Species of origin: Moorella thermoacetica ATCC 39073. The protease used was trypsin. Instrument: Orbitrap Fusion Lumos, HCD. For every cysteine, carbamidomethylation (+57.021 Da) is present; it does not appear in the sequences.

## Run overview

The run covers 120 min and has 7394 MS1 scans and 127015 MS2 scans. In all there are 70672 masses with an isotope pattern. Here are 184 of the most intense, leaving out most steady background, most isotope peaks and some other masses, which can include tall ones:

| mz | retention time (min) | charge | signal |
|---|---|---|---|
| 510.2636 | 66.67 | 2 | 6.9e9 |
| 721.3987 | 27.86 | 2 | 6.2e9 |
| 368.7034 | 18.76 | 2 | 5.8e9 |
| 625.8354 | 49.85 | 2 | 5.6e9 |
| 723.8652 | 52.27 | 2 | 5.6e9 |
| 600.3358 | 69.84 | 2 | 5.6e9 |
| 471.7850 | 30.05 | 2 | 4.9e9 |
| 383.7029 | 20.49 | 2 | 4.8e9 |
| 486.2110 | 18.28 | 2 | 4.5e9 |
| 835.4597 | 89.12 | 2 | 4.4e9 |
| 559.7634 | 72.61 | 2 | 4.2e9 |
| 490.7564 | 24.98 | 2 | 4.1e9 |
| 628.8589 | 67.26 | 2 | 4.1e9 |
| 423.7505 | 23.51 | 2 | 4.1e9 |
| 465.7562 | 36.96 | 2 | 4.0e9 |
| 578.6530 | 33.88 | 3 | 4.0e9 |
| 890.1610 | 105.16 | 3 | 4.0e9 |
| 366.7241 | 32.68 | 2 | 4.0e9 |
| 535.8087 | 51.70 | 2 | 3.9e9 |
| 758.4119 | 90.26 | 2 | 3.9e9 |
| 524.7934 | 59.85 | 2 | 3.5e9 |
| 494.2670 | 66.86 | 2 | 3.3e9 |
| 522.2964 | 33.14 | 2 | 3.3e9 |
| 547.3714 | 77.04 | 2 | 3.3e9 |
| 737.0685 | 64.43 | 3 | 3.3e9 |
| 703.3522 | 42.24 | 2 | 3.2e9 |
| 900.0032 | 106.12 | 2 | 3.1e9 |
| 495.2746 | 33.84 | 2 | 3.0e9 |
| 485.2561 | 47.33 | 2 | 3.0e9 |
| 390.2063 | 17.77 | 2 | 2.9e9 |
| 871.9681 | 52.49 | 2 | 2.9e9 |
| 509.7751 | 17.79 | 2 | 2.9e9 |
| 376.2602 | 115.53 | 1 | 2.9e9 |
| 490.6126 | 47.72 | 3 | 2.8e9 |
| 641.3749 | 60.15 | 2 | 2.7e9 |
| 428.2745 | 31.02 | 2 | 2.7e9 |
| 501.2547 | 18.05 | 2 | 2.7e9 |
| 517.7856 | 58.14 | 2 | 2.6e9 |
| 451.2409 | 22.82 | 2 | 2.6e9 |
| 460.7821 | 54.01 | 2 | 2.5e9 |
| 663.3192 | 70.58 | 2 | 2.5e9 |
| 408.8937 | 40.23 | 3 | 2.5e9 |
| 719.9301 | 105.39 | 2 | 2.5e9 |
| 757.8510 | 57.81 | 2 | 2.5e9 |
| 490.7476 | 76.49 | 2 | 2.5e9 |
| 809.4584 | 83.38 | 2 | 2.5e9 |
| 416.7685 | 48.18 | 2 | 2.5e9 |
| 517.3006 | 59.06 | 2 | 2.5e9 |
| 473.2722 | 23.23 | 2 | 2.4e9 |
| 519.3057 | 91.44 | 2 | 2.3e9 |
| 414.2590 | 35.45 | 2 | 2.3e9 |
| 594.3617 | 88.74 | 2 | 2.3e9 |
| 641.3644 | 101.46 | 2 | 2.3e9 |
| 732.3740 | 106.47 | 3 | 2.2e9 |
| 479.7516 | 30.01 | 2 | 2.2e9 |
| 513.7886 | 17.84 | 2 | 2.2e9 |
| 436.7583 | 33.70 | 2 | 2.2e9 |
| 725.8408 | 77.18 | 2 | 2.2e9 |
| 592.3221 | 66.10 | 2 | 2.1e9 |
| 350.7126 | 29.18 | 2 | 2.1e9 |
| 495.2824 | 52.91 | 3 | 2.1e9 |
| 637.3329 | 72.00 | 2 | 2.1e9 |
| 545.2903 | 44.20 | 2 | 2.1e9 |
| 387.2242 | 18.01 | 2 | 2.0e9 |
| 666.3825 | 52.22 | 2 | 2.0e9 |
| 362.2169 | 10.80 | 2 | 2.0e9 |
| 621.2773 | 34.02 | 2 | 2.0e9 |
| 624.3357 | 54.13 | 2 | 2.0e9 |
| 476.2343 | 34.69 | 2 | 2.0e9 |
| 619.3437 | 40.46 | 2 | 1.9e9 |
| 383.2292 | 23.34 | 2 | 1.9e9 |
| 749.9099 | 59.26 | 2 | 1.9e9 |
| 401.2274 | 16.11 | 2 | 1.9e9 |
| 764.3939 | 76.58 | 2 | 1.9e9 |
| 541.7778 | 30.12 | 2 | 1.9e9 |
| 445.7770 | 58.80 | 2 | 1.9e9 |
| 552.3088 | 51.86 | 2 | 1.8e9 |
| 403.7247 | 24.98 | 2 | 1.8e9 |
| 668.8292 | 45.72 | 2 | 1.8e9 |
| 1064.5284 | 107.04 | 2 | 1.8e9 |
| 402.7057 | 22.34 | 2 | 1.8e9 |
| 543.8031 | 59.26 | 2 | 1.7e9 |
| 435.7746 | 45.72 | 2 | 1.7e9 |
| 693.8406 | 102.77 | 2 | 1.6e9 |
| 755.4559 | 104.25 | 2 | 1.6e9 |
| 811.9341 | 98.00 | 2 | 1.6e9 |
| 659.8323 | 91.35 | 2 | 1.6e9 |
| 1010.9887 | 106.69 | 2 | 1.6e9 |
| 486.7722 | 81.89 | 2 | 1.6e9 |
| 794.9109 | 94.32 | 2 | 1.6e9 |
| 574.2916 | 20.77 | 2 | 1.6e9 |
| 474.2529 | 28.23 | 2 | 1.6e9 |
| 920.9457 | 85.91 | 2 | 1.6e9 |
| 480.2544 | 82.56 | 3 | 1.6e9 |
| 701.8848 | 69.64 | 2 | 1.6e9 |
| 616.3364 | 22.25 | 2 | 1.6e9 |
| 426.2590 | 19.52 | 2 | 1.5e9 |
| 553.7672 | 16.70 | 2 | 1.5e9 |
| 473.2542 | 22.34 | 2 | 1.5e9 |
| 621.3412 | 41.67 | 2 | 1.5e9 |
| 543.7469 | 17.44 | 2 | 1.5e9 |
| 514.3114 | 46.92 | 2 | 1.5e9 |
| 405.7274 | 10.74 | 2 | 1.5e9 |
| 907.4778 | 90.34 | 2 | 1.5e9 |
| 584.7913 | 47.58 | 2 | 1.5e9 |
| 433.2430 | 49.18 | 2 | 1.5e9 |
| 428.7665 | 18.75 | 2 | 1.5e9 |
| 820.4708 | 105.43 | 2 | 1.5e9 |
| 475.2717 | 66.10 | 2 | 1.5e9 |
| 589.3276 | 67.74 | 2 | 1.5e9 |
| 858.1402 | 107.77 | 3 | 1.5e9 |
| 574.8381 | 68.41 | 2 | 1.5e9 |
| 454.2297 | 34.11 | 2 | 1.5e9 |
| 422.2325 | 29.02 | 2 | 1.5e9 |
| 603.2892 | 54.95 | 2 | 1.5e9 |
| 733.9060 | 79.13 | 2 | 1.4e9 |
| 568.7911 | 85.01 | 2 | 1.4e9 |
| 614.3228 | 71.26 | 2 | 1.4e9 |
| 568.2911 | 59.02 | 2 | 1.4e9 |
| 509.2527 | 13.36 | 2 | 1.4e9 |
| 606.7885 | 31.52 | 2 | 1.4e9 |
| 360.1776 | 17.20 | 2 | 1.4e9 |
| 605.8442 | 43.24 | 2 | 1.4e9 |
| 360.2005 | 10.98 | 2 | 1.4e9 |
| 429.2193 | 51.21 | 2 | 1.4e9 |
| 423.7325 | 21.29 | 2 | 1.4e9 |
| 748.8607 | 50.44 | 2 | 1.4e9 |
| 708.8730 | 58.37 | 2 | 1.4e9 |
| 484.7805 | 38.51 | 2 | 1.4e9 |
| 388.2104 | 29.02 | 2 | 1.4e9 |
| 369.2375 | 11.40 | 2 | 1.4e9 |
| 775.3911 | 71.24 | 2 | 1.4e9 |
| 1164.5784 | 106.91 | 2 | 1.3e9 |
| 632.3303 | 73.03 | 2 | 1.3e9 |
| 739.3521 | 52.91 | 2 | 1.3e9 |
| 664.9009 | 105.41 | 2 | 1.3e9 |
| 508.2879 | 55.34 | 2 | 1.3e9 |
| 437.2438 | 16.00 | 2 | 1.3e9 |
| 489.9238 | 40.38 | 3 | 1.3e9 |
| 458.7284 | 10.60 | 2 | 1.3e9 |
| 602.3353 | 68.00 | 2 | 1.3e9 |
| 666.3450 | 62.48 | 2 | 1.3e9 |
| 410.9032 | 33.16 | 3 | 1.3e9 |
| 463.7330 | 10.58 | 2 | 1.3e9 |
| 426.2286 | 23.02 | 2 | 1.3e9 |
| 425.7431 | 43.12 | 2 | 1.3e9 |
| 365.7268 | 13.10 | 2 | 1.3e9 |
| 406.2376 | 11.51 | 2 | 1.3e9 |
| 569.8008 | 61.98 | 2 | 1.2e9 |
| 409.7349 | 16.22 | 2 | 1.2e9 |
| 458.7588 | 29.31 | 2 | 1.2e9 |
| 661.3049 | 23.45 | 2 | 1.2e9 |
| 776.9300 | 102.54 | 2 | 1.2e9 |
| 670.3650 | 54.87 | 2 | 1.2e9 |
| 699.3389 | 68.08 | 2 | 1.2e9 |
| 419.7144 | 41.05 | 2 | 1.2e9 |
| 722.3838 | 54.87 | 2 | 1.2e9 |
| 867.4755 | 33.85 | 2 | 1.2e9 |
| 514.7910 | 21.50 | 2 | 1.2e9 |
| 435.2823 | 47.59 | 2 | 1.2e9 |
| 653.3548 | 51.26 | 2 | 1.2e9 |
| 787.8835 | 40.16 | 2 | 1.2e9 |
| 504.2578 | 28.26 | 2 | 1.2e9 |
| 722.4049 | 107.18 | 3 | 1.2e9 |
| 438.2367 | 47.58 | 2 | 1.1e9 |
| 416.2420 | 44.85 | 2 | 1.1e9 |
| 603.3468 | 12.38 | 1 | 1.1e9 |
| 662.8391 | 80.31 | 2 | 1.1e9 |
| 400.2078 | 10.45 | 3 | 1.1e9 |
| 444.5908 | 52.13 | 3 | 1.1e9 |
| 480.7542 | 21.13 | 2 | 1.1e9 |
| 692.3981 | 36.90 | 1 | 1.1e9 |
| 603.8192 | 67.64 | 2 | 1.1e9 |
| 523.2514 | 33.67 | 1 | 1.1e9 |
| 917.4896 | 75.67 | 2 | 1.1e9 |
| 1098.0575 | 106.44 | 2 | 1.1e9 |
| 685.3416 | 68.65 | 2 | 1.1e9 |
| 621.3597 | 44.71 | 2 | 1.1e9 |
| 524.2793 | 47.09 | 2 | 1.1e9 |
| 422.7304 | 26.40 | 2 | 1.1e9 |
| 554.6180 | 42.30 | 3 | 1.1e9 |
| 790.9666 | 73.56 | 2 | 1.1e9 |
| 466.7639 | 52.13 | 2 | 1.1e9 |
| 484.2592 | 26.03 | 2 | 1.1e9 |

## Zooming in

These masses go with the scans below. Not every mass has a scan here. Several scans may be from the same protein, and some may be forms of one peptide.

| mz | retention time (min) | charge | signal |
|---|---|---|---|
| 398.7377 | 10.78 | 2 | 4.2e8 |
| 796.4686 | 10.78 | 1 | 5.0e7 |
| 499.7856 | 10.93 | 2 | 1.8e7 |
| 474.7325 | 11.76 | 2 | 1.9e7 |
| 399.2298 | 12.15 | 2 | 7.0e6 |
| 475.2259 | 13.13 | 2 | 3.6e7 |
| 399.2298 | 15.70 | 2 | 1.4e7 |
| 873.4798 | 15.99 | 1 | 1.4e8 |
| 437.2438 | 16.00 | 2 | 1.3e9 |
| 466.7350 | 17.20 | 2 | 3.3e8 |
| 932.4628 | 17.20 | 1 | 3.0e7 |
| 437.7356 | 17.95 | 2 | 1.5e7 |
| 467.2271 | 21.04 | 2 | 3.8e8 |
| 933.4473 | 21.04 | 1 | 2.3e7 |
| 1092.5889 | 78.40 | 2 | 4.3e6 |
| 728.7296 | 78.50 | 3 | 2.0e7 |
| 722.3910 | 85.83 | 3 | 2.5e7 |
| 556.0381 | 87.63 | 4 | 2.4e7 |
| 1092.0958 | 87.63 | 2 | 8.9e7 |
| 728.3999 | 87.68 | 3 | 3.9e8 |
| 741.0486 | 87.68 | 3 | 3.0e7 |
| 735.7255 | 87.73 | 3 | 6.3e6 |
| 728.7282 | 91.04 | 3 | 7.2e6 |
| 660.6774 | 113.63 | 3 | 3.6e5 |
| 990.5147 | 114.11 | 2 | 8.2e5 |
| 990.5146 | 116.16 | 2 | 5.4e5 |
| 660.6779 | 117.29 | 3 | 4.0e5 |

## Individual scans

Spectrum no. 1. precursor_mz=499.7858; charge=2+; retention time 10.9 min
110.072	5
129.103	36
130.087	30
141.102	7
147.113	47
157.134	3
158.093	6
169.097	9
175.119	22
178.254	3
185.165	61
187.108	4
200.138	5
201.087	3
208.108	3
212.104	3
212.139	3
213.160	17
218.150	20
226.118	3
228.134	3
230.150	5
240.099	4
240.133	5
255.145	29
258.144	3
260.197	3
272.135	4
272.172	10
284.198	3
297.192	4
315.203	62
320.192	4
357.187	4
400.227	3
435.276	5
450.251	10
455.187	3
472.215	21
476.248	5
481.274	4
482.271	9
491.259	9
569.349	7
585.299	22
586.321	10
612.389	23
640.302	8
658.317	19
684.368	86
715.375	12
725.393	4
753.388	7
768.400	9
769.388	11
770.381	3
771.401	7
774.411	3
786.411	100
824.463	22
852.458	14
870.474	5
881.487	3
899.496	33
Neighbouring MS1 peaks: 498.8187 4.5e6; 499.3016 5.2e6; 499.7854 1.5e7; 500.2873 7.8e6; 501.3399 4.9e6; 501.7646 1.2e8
Explained peaks:
| m/z | ion |
|---|---|
| 147.113 | y1 +K |
| 218.150 | y2 +A |
| 315.203 | y3 +P |
| 715.375 | y6 +ERD |
| 786.411 | y7 +A |
| 899.496 | y8 +L |
| 450.251 | y8++ |
| 213.160 | b2 +VL |
| 284.198 | b3 +A |
| 684.368 | b6 +ERD |
| 852.458 | b8 +PA |
| 129.103 | y1-H2O |
| 130.087 | y1-NH3 |
| 200.138 | y2-H2O |
| 297.192 | y3-H2O |
| 768.400 | y7-H2O |
| 769.388 | y7-NH3 |
| 881.487 | y8-H2O |
| 185.165 | a2 |
| 824.463 | a8 |
| 141.102 | internal-PA-CO |
| 169.097 | internal-PA |
| 201.087 | internal-AE |
| 272.135 | internal-RD |
| 357.187 | internal-AER |
| 472.215 | internal-AERD |
Best match: VLAERDPAK
Assignment confidence: 99%
Alternatives: none close
Source protein: Glyceraldehyde-3-phosphate dehydrogenase (Moth_0262, Q2RLU2)

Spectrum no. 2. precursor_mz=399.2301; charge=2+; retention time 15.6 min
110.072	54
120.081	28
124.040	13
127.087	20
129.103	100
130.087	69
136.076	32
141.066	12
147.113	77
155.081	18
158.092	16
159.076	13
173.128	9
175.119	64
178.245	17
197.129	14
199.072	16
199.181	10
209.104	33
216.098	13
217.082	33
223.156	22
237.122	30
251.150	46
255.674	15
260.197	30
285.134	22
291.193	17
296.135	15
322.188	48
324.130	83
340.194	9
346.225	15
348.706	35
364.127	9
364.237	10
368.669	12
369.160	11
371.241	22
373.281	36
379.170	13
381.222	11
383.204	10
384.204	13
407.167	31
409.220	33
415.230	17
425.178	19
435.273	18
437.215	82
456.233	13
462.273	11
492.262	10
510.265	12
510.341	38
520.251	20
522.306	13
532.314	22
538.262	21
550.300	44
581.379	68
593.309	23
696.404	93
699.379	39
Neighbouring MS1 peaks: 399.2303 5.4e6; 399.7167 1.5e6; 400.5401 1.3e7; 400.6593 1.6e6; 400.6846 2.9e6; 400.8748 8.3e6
Explained peaks:
| m/z | ion |
|---|---|
| 147.113 | y1 +K |
| 260.197 | y2 +L |
| 373.281 | y3 +L |
| 510.341 | y4 +H |
| 255.674 | y4++ |
| 581.379 | y5 +A |
| 291.193 | y5++ |
| 696.404 | y6 +N(+0.98) |
| 348.706 | y6++ |
| 217.082 | b2 +TN(+0.98) |
| 425.178 | b4 +AH |
| 538.262 | b5 +L |
| 129.103 | y1-H2O |
| 130.087 | y1-NH3 |
| 340.194 | y6-NH3++ |
| 199.072 | b2-H2O |
| 407.167 | b4-H2O |
| 520.251 | b5-H2O |
| 510.265 | a5 |
| 322.188 | internal-AHL |
| 324.130 | internal-N(+0.98)AH |
| 364.237 | internal-HLL |
| 435.273 | internal-AHLL |
| 437.215 | internal-N(+0.98)AHL |
| 110.072 | immonium H |
Best match: TN(+0.98)AHLLK
Assignment confidence: 99%
Alternatives: none close
Source protein: Glyceraldehyde-3-phosphate dehydrogenase (Moth_0262, Q2RLU2)

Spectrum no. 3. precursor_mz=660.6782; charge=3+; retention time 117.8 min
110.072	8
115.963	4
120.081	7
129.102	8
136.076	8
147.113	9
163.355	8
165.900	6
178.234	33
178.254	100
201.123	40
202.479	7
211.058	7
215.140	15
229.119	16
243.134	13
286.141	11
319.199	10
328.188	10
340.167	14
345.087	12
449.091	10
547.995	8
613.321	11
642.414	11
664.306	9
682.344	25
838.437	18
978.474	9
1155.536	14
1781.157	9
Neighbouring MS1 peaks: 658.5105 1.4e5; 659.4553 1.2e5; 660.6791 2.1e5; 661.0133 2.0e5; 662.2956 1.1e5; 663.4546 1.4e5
Explained peaks:
| m/z | ion |
|---|---|
| 147.113 | y1 +K |
| 319.199 | y3 +AT |
| 682.344 | y6 +FTD |
| 838.437 | y8 +GV |
| 229.119 | b2 +DL |
| 286.141 | b3 +G |
| 613.321 | b6 +VDI |
| 129.102 | y1-H2O |
| 201.123 | a2 |
| 328.188 | internal-VDI |
| 120.081 | immonium F |
Best match: DLGVDIVIESTGVFTDATK
Assignment confidence: 90%
Alternatives: none close
Source protein: Glyceraldehyde-3-phosphate dehydrogenase (Moth_0262, Q2RLU2)

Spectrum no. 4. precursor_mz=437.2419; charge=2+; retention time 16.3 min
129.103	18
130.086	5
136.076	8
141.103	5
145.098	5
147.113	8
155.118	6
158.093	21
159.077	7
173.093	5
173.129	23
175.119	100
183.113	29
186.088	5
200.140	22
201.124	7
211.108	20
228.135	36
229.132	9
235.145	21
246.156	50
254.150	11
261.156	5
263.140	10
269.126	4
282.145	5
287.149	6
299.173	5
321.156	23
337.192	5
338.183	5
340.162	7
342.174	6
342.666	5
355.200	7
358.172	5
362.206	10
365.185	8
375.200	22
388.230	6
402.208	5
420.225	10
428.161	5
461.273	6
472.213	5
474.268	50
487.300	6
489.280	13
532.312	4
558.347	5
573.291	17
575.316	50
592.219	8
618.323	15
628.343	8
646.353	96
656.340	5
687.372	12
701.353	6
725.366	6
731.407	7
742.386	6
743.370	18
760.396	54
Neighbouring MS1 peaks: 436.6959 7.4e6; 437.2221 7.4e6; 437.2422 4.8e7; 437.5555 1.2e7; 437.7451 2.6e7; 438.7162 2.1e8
Explained peaks:
| m/z | ion |
|---|---|
| 175.119 | y1 +R |
| 246.156 | y2 +A |
| 375.200 | y3 +E |
| 474.268 | y4 +V |
| 575.316 | y5 +T |
| 646.353 | y6 +A |
| 760.396 | y7 +N |
| 228.135 | b2 +LN |
| 299.173 | b3 +A |
| 158.093 | y1-NH3 |
| 229.132 | y2-NH3 |
| 358.172 | y3-NH3 |
| 628.343 | y6-H2O |
| 742.386 | y7-H2O |
| 743.370 | y7-NH3 |
| 211.108 | b2-NH3 |
| 282.145 | b3-NH3 |
| 200.140 | a2 |
| 145.098 | internal-AT-CO |
| 173.093 | internal-AT |
| 173.129 | internal-TV-CO |
| 183.113 | internal-TV-H2O |
| 186.088 | internal-NA |
| 201.124 | internal-TV |
Best match: LNATVEAR
Assignment confidence: 99%
Alternatives: none close
Source protein: Glyceraldehyde-3-phosphate dehydrogenase (Moth_0262, Q2RLU2)

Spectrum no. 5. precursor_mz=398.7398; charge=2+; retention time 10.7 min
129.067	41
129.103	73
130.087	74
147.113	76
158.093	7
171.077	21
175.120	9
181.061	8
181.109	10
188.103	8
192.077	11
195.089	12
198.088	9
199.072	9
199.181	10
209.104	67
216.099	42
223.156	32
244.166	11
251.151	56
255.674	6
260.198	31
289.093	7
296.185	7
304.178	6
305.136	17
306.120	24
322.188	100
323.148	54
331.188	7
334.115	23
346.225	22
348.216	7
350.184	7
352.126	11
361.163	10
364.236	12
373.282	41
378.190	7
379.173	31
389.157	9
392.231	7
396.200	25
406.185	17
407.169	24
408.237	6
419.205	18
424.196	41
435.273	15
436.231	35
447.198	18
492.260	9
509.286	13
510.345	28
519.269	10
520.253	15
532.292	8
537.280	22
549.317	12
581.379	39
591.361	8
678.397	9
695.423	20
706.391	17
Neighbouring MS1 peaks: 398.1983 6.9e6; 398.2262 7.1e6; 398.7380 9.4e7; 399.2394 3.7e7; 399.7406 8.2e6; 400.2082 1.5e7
Against scan 2, this peptide measures about 0.98 Da lighter. Shared peaks include that scan's y1, y2, y3, y4, y4++ and y5. Moved by the same mass, divided by the ion's charge: scan 2's b2 to 216.099, b4 to 424.196, b5 to 537.280, y6 to 695.423, y6++ to 348.216.
Explained peaks:
| m/z | ion |
|---|---|
| 147.113 | y1 +K |
| 260.198 | y2 +L |
| 373.282 | y3 +L |
| 510.345 | y4 +H |
| 255.674 | y4++ |
| 581.379 | y5 +A |
| 695.423 | y6 +N |
| 348.216 | y6++ |
| 216.099 | b2 +TN |
| 424.196 | b4 +AH |
| 537.280 | b5 +L |
| 129.103 | y1-H2O |
| 130.087 | y1-NH3 |
| 678.397 | y6-NH3 |
| 198.088 | b2-H2O |
| 199.072 | b2-NH3 |
| 406.185 | b4-H2O |
| 407.169 | b4-NH3 |
| 519.269 | b5-H2O |
| 520.253 | b5-NH3 |
| 188.103 | a2 |
| 396.200 | a4 |
| 509.286 | a5 |
| 322.188 | internal-AHL |
| 323.148 | internal-NAH |
| 364.236 | internal-HLL |
| 435.273 | internal-AHLL |
| 436.231 | internal-NAHL |
Best match: TNAHLLK
Assignment confidence: 99%
Alternatives: none close
Source protein: Glyceraldehyde-3-phosphate dehydrogenase (Moth_0262, Q2RLU2)

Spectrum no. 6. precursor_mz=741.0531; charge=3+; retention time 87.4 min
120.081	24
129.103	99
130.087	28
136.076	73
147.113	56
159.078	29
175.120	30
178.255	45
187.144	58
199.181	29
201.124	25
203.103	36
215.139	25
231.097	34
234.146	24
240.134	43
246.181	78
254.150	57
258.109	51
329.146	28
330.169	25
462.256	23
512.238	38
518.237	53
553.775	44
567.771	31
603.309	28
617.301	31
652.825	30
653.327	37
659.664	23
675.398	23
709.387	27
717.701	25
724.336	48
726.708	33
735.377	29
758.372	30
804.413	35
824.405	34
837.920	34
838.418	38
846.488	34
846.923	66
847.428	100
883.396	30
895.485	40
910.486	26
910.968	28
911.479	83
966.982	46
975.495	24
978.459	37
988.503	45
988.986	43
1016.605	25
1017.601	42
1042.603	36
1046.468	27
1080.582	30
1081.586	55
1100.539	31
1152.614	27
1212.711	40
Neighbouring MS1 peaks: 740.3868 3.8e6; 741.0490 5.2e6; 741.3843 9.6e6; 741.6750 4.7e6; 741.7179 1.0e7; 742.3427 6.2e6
Explained peaks:
| m/z | ion |
|---|---|
| 147.113 | y1 +K |
| 246.181 | y2 +V |
| 462.256 | y4 +TD |
| 804.413 | y7 +NDI |
| 846.923 | y15++ |
| 910.968 | y16++ +K |
| 975.495 | y17++ +E |
| 159.078 | b2 +AS |
| 518.237 | b9++ |
| 567.771 | b10++ +V |
| 617.301 | b11++ +V |
| 652.825 | b12++ +A |
| 988.503 | b18++ |
| 129.103 | y1-H2O |
| 130.087 | y1-NH3 |
| 837.920 | y15-H2O++ |
| 838.418 | y15-NH3++ |
| 966.982 | y17-NH3++ |
| 254.150 | b3-H2O |
| 735.377 | parent-NH3+++ |
| 653.327 | b12++ iso1 |
| 847.428 | y15++ iso1 |
Best match: ASLEKPELEVVAINDITDVK with a potassium ion in place of a proton (+37.956 Da); the site is not settled
Assignment confidence: 90%
Alternatives: none close
Source protein: Glyceraldehyde-3-phosphate dehydrogenase (Moth_0262, Q2RLU2)

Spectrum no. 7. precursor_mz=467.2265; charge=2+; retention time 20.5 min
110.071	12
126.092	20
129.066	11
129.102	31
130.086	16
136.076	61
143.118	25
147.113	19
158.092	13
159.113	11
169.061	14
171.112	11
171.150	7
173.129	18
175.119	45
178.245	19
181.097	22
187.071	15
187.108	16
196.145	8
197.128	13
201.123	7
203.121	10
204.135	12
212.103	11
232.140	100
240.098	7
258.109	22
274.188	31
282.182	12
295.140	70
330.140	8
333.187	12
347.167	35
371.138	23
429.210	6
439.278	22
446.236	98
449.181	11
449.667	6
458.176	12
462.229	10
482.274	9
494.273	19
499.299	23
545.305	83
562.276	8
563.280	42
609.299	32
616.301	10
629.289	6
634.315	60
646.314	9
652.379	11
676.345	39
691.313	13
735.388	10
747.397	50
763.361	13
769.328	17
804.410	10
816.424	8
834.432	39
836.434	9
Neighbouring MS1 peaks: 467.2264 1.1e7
Explained peaks:
| m/z | ion |
|---|---|
| 175.119 | y1 +R |
| 232.140 | y2 +G |
| 347.167 | y3 +N(+0.98) |
| 446.236 | y4 +V |
| 545.305 | y5 +V |
| 676.345 | y6 +M |
| 804.410 | y8 +GA |
| 187.071 | b2 +EG |
| 258.109 | b3 +A |
| 158.092 | y1-NH3 |
| 330.140 | y3-NH3 |
| 429.210 | y4-NH3 |
| 169.061 | b2-H2O |
| 240.098 | b3-H2O |
| 371.138 | b4-H2O |
Best match: EGAMVVN(+0.98)GR
Assignment confidence: 99%
Alternatives: none close
Source protein: Glyceraldehyde-3-phosphate dehydrogenase (Moth_0262, Q2RLU2)

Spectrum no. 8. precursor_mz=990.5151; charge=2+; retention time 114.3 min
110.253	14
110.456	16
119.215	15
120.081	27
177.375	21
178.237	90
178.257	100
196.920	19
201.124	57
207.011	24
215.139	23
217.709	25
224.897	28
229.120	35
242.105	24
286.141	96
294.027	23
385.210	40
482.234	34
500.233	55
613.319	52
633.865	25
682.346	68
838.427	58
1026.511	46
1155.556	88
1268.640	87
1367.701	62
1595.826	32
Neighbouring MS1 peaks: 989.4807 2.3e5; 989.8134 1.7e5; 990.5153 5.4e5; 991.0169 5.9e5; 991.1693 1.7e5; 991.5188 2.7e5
Same neutral mass as scan 3, in a different charge state, but 3 min earlier. The peaks in common include that scan's b2, b3, b6, y6 and y8.
Explained peaks:
| m/z | ion |
|---|---|
| 682.346 | y6 |
| 838.427 | y8 +GV |
| 1026.511 | y10 +ST |
| 1155.556 | y11 +E |
| 1268.640 | y12 +I |
| 1367.701 | y13 +V |
| 1595.826 | y15 +DI |
| 229.120 | b2 +DL |
| 286.141 | b3 +G |
| 385.210 | b4 +V |
| 500.233 | b5 +D |
| 613.319 | b6 +I |
| 201.124 | a2 |
| 120.081 | immonium F |
Best match: DLGVDIVIESTGVFTDATK
Assignment confidence: 99%
Alternatives: none close
Source protein: Glyceraldehyde-3-phosphate dehydrogenase (Moth_0262, Q2RLU2)

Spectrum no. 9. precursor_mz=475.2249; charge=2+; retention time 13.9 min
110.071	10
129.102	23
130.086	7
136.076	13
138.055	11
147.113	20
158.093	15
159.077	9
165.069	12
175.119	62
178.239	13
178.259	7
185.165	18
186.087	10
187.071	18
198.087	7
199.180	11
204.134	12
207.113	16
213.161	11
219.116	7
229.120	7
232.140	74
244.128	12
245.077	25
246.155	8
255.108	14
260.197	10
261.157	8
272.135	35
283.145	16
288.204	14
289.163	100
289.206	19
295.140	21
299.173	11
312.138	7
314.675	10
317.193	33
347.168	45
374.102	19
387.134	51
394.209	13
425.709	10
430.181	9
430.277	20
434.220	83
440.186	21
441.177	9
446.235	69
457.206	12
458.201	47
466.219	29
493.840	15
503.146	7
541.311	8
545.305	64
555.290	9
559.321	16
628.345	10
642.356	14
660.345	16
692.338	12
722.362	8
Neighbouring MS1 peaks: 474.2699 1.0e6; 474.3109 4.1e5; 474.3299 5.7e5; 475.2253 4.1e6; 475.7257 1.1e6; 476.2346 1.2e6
Compared with scan 7, this peptide measures about 16.00 Da heavier. The peaks in common include that scan's b2, y1, y2, y3, y4 and y5. Moved by the same mass: scan 7's y6 to 692.338.
Explained peaks:
| m/z | ion |
|---|---|
| 175.119 | y1 +R |
| 232.140 | y2 +G |
| 347.168 | y3 +N(+0.98) |
| 446.235 | y4 +V |
| 545.305 | y5 +V |
| 692.338 | y6 +M(+15.99) |
| 187.071 | b2 +EG |
| 158.093 | y1-NH3 |
| 628.345 | y6-CH4SO |
| 387.134 | b4-H2O |
| 159.077 | a2 |
| 466.219 | parent-H2O++ |
Best match: EGAM(+15.99)VVN(+0.98)GR
Assignment confidence: 98%
Alternatives: none close
Source protein: Glyceraldehyde-3-phosphate dehydrogenase (Moth_0262, Q2RLU2)

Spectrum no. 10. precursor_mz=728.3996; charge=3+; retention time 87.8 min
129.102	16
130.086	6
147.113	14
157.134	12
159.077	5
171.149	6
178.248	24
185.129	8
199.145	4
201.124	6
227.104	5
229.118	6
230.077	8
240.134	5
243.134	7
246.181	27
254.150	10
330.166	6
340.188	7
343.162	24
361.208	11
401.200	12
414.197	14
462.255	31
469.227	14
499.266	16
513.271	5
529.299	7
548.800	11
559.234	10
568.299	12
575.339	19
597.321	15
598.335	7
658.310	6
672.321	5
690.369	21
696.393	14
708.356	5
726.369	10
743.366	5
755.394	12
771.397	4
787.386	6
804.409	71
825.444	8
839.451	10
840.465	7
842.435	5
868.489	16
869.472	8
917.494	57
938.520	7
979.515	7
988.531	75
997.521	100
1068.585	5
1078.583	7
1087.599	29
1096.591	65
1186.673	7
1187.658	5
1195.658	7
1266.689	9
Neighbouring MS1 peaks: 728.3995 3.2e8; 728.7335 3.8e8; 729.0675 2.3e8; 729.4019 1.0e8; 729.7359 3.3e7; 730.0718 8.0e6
Compared with scan 6, the neutral mass is about 37.96 Da lighter. The peaks in common include scan 6's b2, y1, y2, y4 and y7. Moved by the same mass, divided by the ion's charge: scan 6's b9++ to 499.266, b10++ to 548.800, b11++ to 598.335.
Explained peaks:
| m/z | ion |
|---|---|
| 147.113 | y1 +K |
| 246.181 | y2 +V |
| 361.208 | y3 +D |
| 462.255 | y4 +T |
| 575.339 | y5 +I |
| 690.369 | y6 +D |
| 804.409 | y7 +N |
| 917.494 | y8 +I |
| 988.531 | y9 +A |
| 1087.599 | y10 +V |
| 1186.673 | y11 +V |
| 159.077 | b2 +AS |
| 401.200 | b4 +LE |
| 529.299 | b5 +K |
| 755.394 | b7 +PE |
| 868.489 | b8 +L |
| 997.521 | b9 +E |
| 499.266 | b9++ |
| 1096.591 | b10 +V |
| 548.800 | b10++ |
| 1195.658 | b11 +V |
| 598.335 | b11++ |
| 1266.689 | b12 +A |
| 129.102 | y1-H2O |
| 130.086 | y1-NH3 |
| 787.386 | y7-NH3 |
| 254.150 | b3-H2O |
| 979.515 | b9-H2O |
| 1078.583 | b10-H2O |
| 157.134 | internal-AI-CO |
| 171.149 | internal-VV-CO |
| 185.129 | internal-AI |
| 199.145 | internal-VV |
| 201.124 | internal-SL |
| 227.104 | internal-PE |
| 229.118 | internal-EV |
| 230.077 | internal-ND |
| 243.134 | internal-LE |
| 330.166 | internal-SLE |
| 340.188 | internal-PEL |
| 343.162 | internal-IND |
| 414.197 | internal-AIND |
| 469.227 | internal-PELE |
| 568.299 | internal-PELEV |
Best match: ASLEKPELEVVAINDITDVK
Assignment confidence: 99%
Alternatives: none close
Source protein: Glyceraldehyde-3-phosphate dehydrogenase (Moth_0262, Q2RLU2)

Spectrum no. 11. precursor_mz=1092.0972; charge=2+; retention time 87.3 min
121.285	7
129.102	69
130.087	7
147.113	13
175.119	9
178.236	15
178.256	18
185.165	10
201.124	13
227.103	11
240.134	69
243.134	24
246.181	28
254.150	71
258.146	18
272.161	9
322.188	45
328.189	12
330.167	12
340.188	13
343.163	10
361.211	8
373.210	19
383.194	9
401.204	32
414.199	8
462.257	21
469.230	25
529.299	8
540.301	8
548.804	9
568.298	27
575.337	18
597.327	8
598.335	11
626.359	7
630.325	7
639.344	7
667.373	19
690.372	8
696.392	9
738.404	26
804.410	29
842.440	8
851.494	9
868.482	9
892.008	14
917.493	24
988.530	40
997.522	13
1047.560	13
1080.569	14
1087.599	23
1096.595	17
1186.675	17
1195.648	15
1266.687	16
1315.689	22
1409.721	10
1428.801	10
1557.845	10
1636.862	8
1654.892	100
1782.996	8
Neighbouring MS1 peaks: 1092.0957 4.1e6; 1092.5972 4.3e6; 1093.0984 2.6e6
The same neutral mass as scan 10, at another charge. The peaks in common include that scan's y4, y5, y6, y7, y8, y9, y10 and y11.
Explained peaks:
| m/z | ion |
|---|---|
| 147.113 | y1 +K |
| 246.181 | y2 +V |
| 361.211 | y3 +D |
| 462.257 | y4 +T |
| 575.337 | y5 +I |
| 690.372 | y6 +D |
| 804.410 | y7 +N |
| 917.493 | y8 +I |
| 988.530 | y9 +A |
| 1087.599 | y10 +V |
| 1186.675 | y11 +V |
| 1315.689 | y12 +E |
| 1428.801 | y13 +L |
| 1557.845 | y14 +E |
| 1654.892 | y15 +P |
| 1782.996 | y16 +K |
| 892.008 | y16++ |
| 272.161 | b3 +ASL |
| 401.204 | b4 +E |
| 529.299 | b5 +K |
| 626.359 | b6 +P |
| 868.482 | b8 +EL |
| 997.522 | b9 +E |
| 1096.595 | b10 +V |
| 548.804 | b10++ |
| 1195.648 | b11 +V |
| 598.335 | b11++ |
| 1266.687 | b12 +A |
| 129.102 | y1-H2O |
| 130.087 | y1-NH3 |
| 1636.862 | y15-H2O |
| 1047.560 | y19-H2O++ |
| 254.150 | b3-H2O |
| 383.194 | b4-H2O |
| 738.404 | b14-H2O++ |
| 373.210 | a4 |
| 201.124 | internal-SL |
| 227.103 | internal-PE |
| 240.134 | internal-EK-H2O |
| 243.134 | internal-LE |
| 258.146 | internal-EK |
| 328.189 | internal-EVV |
| 330.167 | internal-SLE |
| 340.188 | internal-PEL |
| 343.163 | internal-IND |
| 414.199 | internal-AIND |
| 469.230 | internal-PELE |
| 568.298 | internal-PELEV |
Best match: ASLEKPELEVVAINDITDVK
Assignment confidence: 99%
Alternatives: none close
Source protein: Glyceraldehyde-3-phosphate dehydrogenase (Moth_0262, Q2RLU2)

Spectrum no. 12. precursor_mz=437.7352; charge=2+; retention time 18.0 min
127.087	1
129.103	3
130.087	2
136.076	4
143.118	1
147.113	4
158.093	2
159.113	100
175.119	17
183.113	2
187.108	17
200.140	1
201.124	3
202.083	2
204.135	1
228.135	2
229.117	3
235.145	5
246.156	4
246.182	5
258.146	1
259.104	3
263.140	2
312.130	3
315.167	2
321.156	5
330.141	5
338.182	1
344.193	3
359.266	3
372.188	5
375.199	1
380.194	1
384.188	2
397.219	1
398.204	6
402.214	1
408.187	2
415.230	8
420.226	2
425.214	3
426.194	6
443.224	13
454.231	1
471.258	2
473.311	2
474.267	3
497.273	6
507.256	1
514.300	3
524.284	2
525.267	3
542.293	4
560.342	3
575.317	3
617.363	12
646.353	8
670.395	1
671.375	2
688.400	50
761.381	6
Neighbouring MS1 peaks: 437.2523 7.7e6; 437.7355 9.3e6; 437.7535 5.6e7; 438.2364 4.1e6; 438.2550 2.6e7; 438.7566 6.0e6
Relative to scan 4, the neutral mass is about 0.99 Da heavier. Shared peaks include that scan's y1, y2, y3, y4, y5 and y6. Moved by the same mass: scan 4's b2 to 229.117, y7 to 761.381.
Explained peaks:
| m/z | ion |
|---|---|
| 175.119 | y1 +R |
| 246.156 | y2 +A |
| 375.199 | y3 +E |
| 474.267 | y4 +V |
| 575.317 | y5 +T |
| 646.353 | y6 +A |
| 761.381 | y7 +N(+0.98) |
| 229.117 | b2 +LN(+0.98) |
| 158.093 | y1-NH3 |
| 315.167 | y6-NH3++ |
| 372.188 | y7-H2O++ |
| 201.124 | a2 |
Best match: LN(+0.98)ATVEAR
Assignment confidence: 99%
Alternatives: none close
Source protein: Glyceraldehyde-3-phosphate dehydrogenase (Moth_0262, Q2RLU2)

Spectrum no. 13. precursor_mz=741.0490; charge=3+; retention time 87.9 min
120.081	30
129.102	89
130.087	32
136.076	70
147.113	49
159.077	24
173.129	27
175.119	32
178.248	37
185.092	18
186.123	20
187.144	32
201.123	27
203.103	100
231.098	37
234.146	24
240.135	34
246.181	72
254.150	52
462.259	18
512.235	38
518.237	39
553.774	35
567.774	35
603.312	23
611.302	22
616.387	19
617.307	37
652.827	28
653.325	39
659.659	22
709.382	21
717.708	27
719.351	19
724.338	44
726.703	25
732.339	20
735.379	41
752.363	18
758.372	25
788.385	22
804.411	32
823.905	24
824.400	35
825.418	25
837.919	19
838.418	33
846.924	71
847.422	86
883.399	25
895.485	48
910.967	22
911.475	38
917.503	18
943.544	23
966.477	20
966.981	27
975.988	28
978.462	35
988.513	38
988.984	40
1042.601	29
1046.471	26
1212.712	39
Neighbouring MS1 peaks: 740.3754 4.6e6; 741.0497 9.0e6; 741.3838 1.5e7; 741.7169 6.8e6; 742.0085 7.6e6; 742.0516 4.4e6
Against scan 11, this peptide measures about 37.95 Da heavier. Recurring here: that scan's y1, y2, y4, y7 and y8. Moved by the same mass, divided by the ion's charge: scan 11's b10++ to 567.774, b11++ to 617.307, y16++ to 910.967.
Explained peaks:
| m/z | ion |
|---|---|
| 147.113 | y1 +K |
| 246.181 | y2 +V |
| 462.259 | y4 +TD |
| 804.411 | y7 +NDI |
| 917.503 | y8 +I |
| 846.924 | y15++ |
| 910.967 | y16++ +K |
| 159.077 | b2 +AS |
| 518.237 | b9++ |
| 567.774 | b10++ +V |
| 617.307 | b11++ +V |
| 652.827 | b12++ +A |
| 823.905 | b15++ +IND |
| 129.102 | y1-H2O |
| 130.087 | y1-NH3 |
| 837.919 | y15-H2O++ |
| 838.418 | y15-NH3++ |
| 966.477 | y17-H2O++ |
| 966.981 | y17-NH3++ |
| 254.150 | b3-H2O |
| 735.379 | parent-NH3+++ |
| 653.325 | b12++ iso1 |
| 824.400 | b15++ iso1 |
| 847.422 | y15++ iso1 |
| 911.475 | y16++ iso1 |
Best match: ASLEKPELEVVAINDITDVK with a calcium ion in place of two protons (+37.947 Da); the site is not settled
Assignment confidence: 90%
Alternatives: none close
Source protein: Glyceraldehyde-3-phosphate dehydrogenase (Moth_0262, Q2RLU2)

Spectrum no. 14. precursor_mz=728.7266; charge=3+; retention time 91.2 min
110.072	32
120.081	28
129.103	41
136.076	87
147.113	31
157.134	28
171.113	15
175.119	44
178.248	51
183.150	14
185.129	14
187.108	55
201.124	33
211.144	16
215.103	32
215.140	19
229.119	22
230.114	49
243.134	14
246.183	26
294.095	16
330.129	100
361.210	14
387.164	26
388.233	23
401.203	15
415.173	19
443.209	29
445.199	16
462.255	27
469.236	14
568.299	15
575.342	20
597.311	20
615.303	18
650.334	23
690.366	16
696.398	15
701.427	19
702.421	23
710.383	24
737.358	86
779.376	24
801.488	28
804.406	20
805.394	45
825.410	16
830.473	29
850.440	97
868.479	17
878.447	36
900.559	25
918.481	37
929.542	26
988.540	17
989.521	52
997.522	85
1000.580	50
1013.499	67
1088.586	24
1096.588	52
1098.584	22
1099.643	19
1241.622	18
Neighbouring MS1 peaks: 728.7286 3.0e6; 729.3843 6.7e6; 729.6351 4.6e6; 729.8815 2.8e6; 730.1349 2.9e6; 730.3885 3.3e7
Against scan 11, this peptide measures about 0.98 Da heavier. Shared peaks include scan 11's b9, b10, y1, y2, y3, y4, y5 and y6. Shifted by that mass: that scan's y7 to 805.394, y8 to 918.481, y9 to 989.521, y10 to 1088.586.
Explained peaks:
| m/z | ion |
|---|---|
| 147.113 | y1 +K |
| 246.183 | y2 +V |
| 361.210 | y3 +D |
| 462.255 | y4 +T |
| 575.342 | y5 +I |
| 690.366 | y6 +D |
| 805.394 | y7 +N(+0.98) |
| 918.481 | y8 +I |
| 989.521 | y9 +A |
| 1088.586 | y10 +V |
| 401.203 | b4 |
| 868.479 | b8 |
| 997.522 | b9 +E |
| 1096.588 | b10 +V |
| 129.103 | y1-H2O |
| 650.334 | y12-NH3++ |
| 568.299 | internal-PELEV |
Best match: ASLEKPELEVVAIN(+0.98)DITDVK
Assignment confidence: 98%
Alternatives: none close
Source protein: Glyceraldehyde-3-phosphate dehydrogenase (Moth_0262, Q2RLU2)

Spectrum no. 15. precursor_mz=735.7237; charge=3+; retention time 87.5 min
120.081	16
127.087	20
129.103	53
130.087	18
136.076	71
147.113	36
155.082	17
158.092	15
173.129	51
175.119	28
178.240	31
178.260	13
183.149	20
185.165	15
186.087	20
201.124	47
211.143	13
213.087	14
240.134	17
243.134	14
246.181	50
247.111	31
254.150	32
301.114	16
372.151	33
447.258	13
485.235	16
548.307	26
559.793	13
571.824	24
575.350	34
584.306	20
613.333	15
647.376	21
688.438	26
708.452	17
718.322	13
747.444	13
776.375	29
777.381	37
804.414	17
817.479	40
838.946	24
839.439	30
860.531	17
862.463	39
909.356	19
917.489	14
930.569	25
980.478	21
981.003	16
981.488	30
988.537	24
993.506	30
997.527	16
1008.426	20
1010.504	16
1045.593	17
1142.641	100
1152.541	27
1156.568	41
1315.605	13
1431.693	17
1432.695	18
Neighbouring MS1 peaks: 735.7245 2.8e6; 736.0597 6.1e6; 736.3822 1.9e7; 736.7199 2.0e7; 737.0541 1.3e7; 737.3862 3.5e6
Explained peaks:
| m/z | ion |
|---|---|
| 147.113 | y1 +K |
| 246.181 | y2 +V |
| 575.350 | y5 +ITD |
| 804.414 | y7 +ND |
| 917.489 | y8 +I |
| 988.537 | y9 +A |
| 838.946 | y15++ |
| 777.381 | b7 |
| 559.793 | b10++ +LEV |
| 129.103 | y1-H2O |
| 130.087 | y1-NH3 |
| 254.150 | b3-H2O |
Best match: ASLEKPELEVVAINDITDVK with a sodium ion in place of a proton (+21.982 Da); the site is not settled
Assignment confidence: 40%
Alternatives: anything else, probability 60%
Source protein: Glyceraldehyde-3-phosphate dehydrogenase (Moth_0262, Q2RLU2), if the peptide is right

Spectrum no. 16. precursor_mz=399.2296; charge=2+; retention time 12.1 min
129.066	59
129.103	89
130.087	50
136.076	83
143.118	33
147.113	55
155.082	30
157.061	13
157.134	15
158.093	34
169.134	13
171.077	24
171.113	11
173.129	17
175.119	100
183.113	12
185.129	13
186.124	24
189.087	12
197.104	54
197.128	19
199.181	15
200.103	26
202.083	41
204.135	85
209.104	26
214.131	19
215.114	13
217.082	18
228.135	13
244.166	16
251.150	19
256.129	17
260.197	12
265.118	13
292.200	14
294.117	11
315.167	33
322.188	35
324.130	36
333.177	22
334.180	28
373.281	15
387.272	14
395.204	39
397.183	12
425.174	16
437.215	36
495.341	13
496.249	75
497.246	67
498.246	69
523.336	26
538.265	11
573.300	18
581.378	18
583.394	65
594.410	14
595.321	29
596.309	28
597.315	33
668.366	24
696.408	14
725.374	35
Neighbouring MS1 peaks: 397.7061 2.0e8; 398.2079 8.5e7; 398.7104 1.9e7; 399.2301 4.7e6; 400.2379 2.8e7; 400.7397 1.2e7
The same precursor as scan 2, but 3 min earlier. Recurring here: scan 2's b2, b4, b5, y1, y2, y3, y5 and y6.
Explained peaks:
| m/z | ion |
|---|---|
| 147.113 | y1 +K |
| 260.197 | y2 +L |
| 373.281 | y3 +L |
| 581.378 | y5 +AH |
| 696.408 | y6 +N(+0.98) |
| 217.082 | b2 +TN(+0.98) |
| 425.174 | b4 +AH |
| 538.265 | b5 +L |
| 129.103 | y1-H2O |
| 130.087 | y1-NH3 |
| 189.087 | a2 |
| 397.183 | a4 |
Best match: TN(+0.98)AHLLK
Assignment confidence: 70%
Alternatives: anything else, probability 30%
Source protein: Glyceraldehyde-3-phosphate dehydrogenase (Moth_0262, Q2RLU2), if the peptide is right

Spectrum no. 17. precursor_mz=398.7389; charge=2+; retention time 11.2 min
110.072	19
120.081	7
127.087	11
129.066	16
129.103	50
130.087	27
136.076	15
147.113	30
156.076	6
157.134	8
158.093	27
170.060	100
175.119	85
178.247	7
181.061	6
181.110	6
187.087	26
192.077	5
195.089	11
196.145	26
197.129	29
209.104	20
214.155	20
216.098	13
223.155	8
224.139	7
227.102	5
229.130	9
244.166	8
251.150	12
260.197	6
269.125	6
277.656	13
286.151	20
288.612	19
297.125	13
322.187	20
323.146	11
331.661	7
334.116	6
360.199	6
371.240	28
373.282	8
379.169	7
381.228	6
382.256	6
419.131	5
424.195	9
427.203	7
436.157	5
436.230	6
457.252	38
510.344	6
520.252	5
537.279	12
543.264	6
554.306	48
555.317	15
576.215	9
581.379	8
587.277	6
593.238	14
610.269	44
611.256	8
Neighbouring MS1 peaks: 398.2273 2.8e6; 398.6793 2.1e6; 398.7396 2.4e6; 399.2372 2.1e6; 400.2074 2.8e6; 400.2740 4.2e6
The same precursor as scan 5. The peaks in common include that scan's b2, b4, b5, y1, y2, y3, y4 and y5.
Explained peaks:
| m/z | ion |
|---|---|
| 147.113 | y1 +K |
| 260.197 | y2 +L |
| 373.282 | y3 +L |
| 510.344 | y4 +H |
| 581.379 | y5 +A |
| 216.098 | b2 +TN |
| 424.195 | b4 +AH |
| 537.279 | b5 +L |
| 129.103 | y1-H2O |
| 130.087 | y1-NH3 |
| 269.125 | b3-H2O |
| 520.252 | b5-NH3 |
| 110.072 | immonium H |
Best match: TNAHLLK
Assignment confidence: 90%
Alternatives: none close
Source protein: Glyceraldehyde-3-phosphate dehydrogenase (Moth_0262, Q2RLU2)

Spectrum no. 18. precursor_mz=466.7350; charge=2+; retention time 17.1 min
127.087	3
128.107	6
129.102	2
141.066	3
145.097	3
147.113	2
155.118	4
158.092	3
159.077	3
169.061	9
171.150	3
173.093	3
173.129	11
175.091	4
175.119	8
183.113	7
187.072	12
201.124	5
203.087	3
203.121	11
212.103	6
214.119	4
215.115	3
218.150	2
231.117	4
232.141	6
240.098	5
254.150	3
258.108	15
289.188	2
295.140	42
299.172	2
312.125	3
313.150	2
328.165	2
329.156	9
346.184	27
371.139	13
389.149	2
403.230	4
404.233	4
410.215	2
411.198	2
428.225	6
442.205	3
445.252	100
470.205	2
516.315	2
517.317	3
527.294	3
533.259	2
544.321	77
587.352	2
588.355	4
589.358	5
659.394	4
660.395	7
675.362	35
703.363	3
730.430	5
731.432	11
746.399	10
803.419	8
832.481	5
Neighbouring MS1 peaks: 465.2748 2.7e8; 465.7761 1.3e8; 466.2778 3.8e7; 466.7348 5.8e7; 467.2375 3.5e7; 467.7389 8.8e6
Against scan 7, the neutral mass is about 0.98 Da lighter. The peaks in common include that scan's b2, b3, y1 and y2. Moved by the same mass: that scan's y3 to 346.184, y4 to 445.252, y5 to 544.321, y6 to 675.362, y8 to 803.419.
Explained peaks:
| m/z | ion |
|---|---|
| 175.119 | y1 +R |
| 232.141 | y2 +G |
| 346.184 | y3 +N |
| 445.252 | y4 +V |
| 544.321 | y5 +V |
| 675.362 | y6 +M |
| 746.399 | y7 +A |
| 803.419 | y8 +G |
| 187.072 | b2 +EG |
| 258.108 | b3 +A |
| 389.149 | b4 +M |
| 158.092 | y1-NH3 |
| 215.115 | y2-NH3 |
| 329.156 | y3-NH3 |
| 428.225 | y4-NH3 |
| 527.294 | y5-NH3 |
| 169.061 | b2-H2O |
| 240.098 | b3-H2O |
| 371.139 | b4-H2O |
| 470.205 | b5-H2O |
| 159.077 | a2 |
| 175.091 | internal-AM-CO |
| 203.087 | internal-AM |
| 203.121 | internal-MV-CO |
| 214.119 | internal-VN |
| 231.117 | internal-MV |
Best match: EGAMVVNGR
Assignment confidence: 99%
Alternatives: none close
Source protein: Glyceraldehyde-3-phosphate dehydrogenase (Moth_0262, Q2RLU2)
Apparently also in the isolation window: VTAAAINAAK (2+), giving y1 147.113, b2 201.124, y2 218.150, y3 289.188, y4 403.230, y5 516.315, y6 587.352

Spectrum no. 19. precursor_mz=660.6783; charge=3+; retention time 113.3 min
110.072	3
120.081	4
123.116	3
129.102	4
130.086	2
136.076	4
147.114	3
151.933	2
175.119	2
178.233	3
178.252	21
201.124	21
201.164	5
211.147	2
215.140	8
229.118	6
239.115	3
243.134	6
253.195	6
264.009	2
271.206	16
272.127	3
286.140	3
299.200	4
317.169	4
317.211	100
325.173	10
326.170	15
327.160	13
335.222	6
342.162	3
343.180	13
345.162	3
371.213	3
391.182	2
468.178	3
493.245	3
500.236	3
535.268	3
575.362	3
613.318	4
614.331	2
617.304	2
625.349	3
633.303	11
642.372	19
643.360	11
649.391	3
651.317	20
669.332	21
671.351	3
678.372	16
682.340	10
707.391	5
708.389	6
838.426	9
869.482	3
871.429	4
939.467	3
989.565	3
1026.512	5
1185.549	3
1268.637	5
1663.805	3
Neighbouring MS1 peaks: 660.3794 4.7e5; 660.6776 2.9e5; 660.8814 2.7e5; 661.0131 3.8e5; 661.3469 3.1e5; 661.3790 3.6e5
The same precursor as scan 3, but 4 min earlier. The peaks in common include that scan's b2, b3, b6, y1, y6 and y8.
Explained peaks:
| m/z | ion |
|---|---|
| 147.114 | y1 +K |
| 535.268 | y5 |
| 682.340 | y6 +F |
| 838.426 | y8 +GV |
| 939.467 | y9 +T |
| 1026.512 | y10 +S |
| 1268.637 | y12 +IE |
| 229.118 | b2 +DL |
| 286.140 | b3 +G |
| 500.236 | b5 +VD |
| 613.318 | b6 +I |
| 129.102 | y1-H2O |
| 130.086 | y1-NH3 |
| 201.124 | a2 |
| 120.081 | immonium F |
Best match: DLGVDIVIESTGVFTDATK
Assignment confidence: 99%
Alternatives: none close
Source protein: Glyceraldehyde-3-phosphate dehydrogenase (Moth_0262, Q2RLU2)

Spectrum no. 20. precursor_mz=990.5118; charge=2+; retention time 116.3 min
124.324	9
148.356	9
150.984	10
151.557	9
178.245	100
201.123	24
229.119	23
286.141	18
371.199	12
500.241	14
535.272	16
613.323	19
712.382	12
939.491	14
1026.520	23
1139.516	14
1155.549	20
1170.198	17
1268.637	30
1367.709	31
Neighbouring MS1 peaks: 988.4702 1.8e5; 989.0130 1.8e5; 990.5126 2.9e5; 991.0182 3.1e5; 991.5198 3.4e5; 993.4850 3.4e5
Same neutral mass as scan 3, at another charge. Shared peaks include scan 3's b2, b3 and b6.
Explained peaks:
| m/z | ion |
|---|---|
| 535.272 | y5 |
| 939.491 | y9 |
| 1026.520 | y10 +S |
| 1155.549 | y11 +E |
| 1268.637 | y12 +I |
| 1367.709 | y13 +V |
| 229.119 | b2 +DL |
| 286.141 | b3 +G |
| 500.241 | b5 +VD |
| 613.323 | b6 +I |
| 712.382 | b7 +V |
| 201.123 | a2 |
Best match: DLGVDIVIESTGVFTDATK
Assignment confidence: 99%
Alternatives: none close
Source protein: Glyceraldehyde-3-phosphate dehydrogenase (Moth_0262, Q2RLU2)

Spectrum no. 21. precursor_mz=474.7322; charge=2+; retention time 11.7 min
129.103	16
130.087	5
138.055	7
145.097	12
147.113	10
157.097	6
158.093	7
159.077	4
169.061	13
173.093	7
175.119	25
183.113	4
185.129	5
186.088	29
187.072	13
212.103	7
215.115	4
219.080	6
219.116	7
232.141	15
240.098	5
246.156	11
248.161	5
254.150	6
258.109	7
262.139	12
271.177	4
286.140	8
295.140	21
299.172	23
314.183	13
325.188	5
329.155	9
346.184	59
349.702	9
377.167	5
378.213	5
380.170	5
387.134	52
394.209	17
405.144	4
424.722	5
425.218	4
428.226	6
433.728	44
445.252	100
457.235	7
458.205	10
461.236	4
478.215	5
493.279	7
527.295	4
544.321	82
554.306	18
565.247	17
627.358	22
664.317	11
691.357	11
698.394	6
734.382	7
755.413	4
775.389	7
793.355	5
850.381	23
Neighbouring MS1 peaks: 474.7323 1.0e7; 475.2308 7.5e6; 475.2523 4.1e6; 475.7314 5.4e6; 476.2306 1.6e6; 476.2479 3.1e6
Compared with scan 9, this peptide measures about 0.99 Da lighter. Recurring here: that scan's b2, y1 and y2. Moved by the same mass: scan 9's y3 to 346.184, y4 to 445.252, y5 to 544.321, y6 to 691.357.
Explained peaks:
| m/z | ion |
|---|---|
| 175.119 | y1 +R |
| 232.141 | y2 +G |
| 346.184 | y3 +N |
| 445.252 | y4 +V |
| 544.321 | y5 +V |
| 691.357 | y6 +M(+15.99) |
| 187.072 | b2 +EG |
| 258.109 | b3 +A |
| 405.144 | b4 +M(+15.99) |
| 158.093 | y1-NH3 |
| 215.115 | y2-NH3 |
| 329.155 | y3-NH3 |
| 428.226 | y4-NH3 |
| 527.295 | y5-NH3 |
| 627.358 | y6-CH4SO |
| 698.394 | y7-CH4SO |
| 755.413 | y8-CH4SO |
| 169.061 | b2-H2O |
| 240.098 | b3-H2O |
| 387.134 | b4-H2O |
| 159.077 | a2 |
| 219.080 | internal-AM(+15.99) |
Best match: EGAM(+15.99)VVNGR
Assignment confidence: 99%
Alternatives: none close
Source protein: Glyceraldehyde-3-phosphate dehydrogenase (Moth_0262, Q2RLU2)
Apparently also in the isolation window: VGEVSTDDK (2+), giving y1 147.113, b2 157.097, y2 262.139, b3 286.140, y3 377.167, y4 478.215, y5 565.247, y6 664.317, y7 793.355, y8 850.381

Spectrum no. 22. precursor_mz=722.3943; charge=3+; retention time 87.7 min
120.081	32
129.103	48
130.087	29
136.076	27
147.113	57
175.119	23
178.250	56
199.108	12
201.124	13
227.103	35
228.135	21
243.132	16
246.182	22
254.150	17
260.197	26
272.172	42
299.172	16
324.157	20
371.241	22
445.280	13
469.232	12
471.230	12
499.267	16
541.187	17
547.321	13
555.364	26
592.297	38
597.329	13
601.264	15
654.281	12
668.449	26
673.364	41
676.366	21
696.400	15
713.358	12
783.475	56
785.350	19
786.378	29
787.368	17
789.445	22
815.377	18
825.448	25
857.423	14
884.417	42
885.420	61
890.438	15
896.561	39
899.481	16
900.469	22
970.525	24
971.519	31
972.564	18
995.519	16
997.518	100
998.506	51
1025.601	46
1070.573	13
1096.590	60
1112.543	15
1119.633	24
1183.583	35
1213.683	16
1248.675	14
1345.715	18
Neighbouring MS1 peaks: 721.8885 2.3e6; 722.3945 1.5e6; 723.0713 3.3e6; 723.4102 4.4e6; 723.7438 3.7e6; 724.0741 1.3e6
Explained peaks:
| m/z | ion |
|---|---|
| 147.113 | y1 +K |
| 246.182 | y2 +V |
| 899.481 | y8 |
| 970.525 | y9 +A |
| 997.518 | b9 |
| 499.267 | b9++ |
| 1096.590 | b10 +V |
| 129.103 | y1-H2O |
| 130.087 | y1-NH3 |
| 254.150 | b3-H2O |
| 1248.675 | b12-H2O |
| 299.172 | internal-AIN |
| 469.232 | internal-PELE |
Best match: ASLEKPELEVVAINDIT(-18.01)DVK
Assignment confidence: 15%
Alternatives: ASLEKPELEVVAINDITD(-18.01)VK, probability 10%; ASLEKPELEVVAIND(-18.01)ITDVK, probability 10%; anything else, probability 65%
Same sequence; the site is what is uncertain.
Source protein: Glyceraldehyde-3-phosphate dehydrogenase (Moth_0262, Q2RLU2), if the peptide is right

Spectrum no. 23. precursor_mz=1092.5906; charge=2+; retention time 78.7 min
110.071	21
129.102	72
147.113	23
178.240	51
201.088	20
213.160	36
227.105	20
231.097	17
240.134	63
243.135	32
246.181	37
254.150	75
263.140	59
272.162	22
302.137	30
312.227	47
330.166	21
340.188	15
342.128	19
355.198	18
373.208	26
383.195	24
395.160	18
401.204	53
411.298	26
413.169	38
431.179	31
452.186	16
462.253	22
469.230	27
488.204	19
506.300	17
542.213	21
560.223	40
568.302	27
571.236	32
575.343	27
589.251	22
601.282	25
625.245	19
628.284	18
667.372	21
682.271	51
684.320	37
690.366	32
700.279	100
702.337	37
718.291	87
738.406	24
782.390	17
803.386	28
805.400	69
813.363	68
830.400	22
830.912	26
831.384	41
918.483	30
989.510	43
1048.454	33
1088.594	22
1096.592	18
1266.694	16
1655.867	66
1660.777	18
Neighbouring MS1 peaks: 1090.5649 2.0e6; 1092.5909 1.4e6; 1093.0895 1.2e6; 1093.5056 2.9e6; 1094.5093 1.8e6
Same neutral mass as scan 14, in a different charge state, but 13 min earlier. The peaks in common include that scan's y2, y4, y5, y6, y7, y8, y9 and y10.
Explained peaks:
| m/z | ion |
|---|---|
| 147.113 | y1 +K |
| 246.181 | y2 +V |
| 462.253 | y4 +TD |
| 575.343 | y5 +I |
| 690.366 | y6 +D |
| 805.400 | y7 +N(+0.98) |
| 918.483 | y8 +I |
| 989.510 | y9 +A |
| 1088.594 | y10 +V |
| 1655.867 | y15 |
| 272.162 | b3 +ASL |
| 401.204 | b4 +E |
| 1096.592 | b10 |
| 1266.694 | b12 +VA |
| 129.102 | y1-H2O |
| 254.150 | b3-H2O |
| 383.195 | b4-H2O |
| 373.208 | a4 |
| 330.166 | internal-SLE |
| 340.188 | internal-PEL |
| 355.198 | internal-EKP |
| 469.230 | internal-PELE |
| 568.302 | internal-PELEV |
| 667.372 | internal-PELEVV |
Best match: ASLEKPELEVVAIN(+0.98)DITDVK
Assignment confidence: 99%
Alternatives: none close
Source protein: Glyceraldehyde-3-phosphate dehydrogenase (Moth_0262, Q2RLU2)

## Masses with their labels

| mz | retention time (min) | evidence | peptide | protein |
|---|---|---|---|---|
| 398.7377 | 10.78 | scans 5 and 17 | TNAHLLK | Glyceraldehyde-3-phosphate dehydrogenase (Q2RLU2) |
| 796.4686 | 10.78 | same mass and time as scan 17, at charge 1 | TNAHLLK | Glyceraldehyde-3-phosphate dehydrogenase (Q2RLU2) |
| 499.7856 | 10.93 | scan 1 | VLAERDPAK | Glyceraldehyde-3-phosphate dehydrogenase (Q2RLU2) |
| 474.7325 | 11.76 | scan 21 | EGAM(+15.99)VVNGR | Glyceraldehyde-3-phosphate dehydrogenase (Q2RLU2) |
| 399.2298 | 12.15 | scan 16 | TN(+0.98)AHLLK (uncertain) | Glyceraldehyde-3-phosphate dehydrogenase (Q2RLU2), if the peptide is right |
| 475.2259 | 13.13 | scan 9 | EGAM(+15.99)VVN(+0.98)GR | Glyceraldehyde-3-phosphate dehydrogenase (Q2RLU2) |
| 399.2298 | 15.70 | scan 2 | TN(+0.98)AHLLK | Glyceraldehyde-3-phosphate dehydrogenase (Q2RLU2) |
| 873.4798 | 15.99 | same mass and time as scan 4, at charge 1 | LNATVEAR | Glyceraldehyde-3-phosphate dehydrogenase (Q2RLU2) |
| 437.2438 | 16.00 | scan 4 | LNATVEAR | Glyceraldehyde-3-phosphate dehydrogenase (Q2RLU2) |
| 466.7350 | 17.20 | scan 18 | EGAMVVNGR | Glyceraldehyde-3-phosphate dehydrogenase (Q2RLU2) |
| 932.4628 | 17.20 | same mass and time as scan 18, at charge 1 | EGAMVVNGR | Glyceraldehyde-3-phosphate dehydrogenase (Q2RLU2) |
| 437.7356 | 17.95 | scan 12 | LN(+0.98)ATVEAR | Glyceraldehyde-3-phosphate dehydrogenase (Q2RLU2) |
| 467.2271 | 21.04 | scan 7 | EGAMVVN(+0.98)GR | Glyceraldehyde-3-phosphate dehydrogenase (Q2RLU2) |
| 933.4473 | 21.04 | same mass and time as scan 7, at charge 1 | EGAMVVN(+0.98)GR | Glyceraldehyde-3-phosphate dehydrogenase (Q2RLU2) |
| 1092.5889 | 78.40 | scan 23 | ASLEKPELEVVAIN(+0.98)DITDVK | Glyceraldehyde-3-phosphate dehydrogenase (Q2RLU2) |
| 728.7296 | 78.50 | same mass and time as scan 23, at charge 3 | ASLEKPELEVVAIN(+0.98)DITDVK | Glyceraldehyde-3-phosphate dehydrogenase (Q2RLU2) |
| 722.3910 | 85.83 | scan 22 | ASLEKPELEVVAINDIT(-18.01)DVK (only a guess) | Glyceraldehyde-3-phosphate dehydrogenase (Q2RLU2), if the peptide is right |
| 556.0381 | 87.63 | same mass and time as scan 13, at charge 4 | ASLEKPELEVVAINDITDVK plus a calcium ion in place of two protons (+37.947 Da), site not determined | Glyceraldehyde-3-phosphate dehydrogenase (Q2RLU2) |
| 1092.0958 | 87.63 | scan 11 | ASLEKPELEVVAINDITDVK | Glyceraldehyde-3-phosphate dehydrogenase (Q2RLU2) |
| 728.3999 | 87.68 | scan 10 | ASLEKPELEVVAINDITDVK | Glyceraldehyde-3-phosphate dehydrogenase (Q2RLU2) |
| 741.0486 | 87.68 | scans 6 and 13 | ASLEKPELEVVAINDITDVK with a calcium ion in place of two protons (+37.947 Da); the site is not settled | Glyceraldehyde-3-phosphate dehydrogenase (Q2RLU2) |
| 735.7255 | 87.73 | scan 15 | ASLEKPELEVVAINDITDVK and a sodium ion in place of a proton (+21.982 Da), position not fixed by the fragments (only a guess) | Glyceraldehyde-3-phosphate dehydrogenase (Q2RLU2), if the peptide is right |
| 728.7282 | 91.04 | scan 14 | ASLEKPELEVVAIN(+0.98)DITDVK | Glyceraldehyde-3-phosphate dehydrogenase (Q2RLU2) |
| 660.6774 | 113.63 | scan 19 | DLGVDIVIESTGVFTDATK | Glyceraldehyde-3-phosphate dehydrogenase (Q2RLU2) |
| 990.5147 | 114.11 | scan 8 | DLGVDIVIESTGVFTDATK | Glyceraldehyde-3-phosphate dehydrogenase (Q2RLU2) |
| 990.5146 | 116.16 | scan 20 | DLGVDIVIESTGVFTDATK | Glyceraldehyde-3-phosphate dehydrogenase (Q2RLU2) |
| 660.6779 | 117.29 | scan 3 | DLGVDIVIESTGVFTDATK | Glyceraldehyde-3-phosphate dehydrogenase (Q2RLU2) |

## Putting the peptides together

- Scans 1, 2, 3, 4, 5, 6, 7, 8, 9, 10, 11, 12, 13, 14, 17, 18, 19, 20, 21 and 23: 6 peptides of Glyceraldehyde-3-phosphate dehydrogenase (Moth_0262, Q2RLU2). These scans cover residues 20-46, 54-70, 74-82 and 87-105 of its 335 residues. Scans 15, 16 and 22 may belong here too.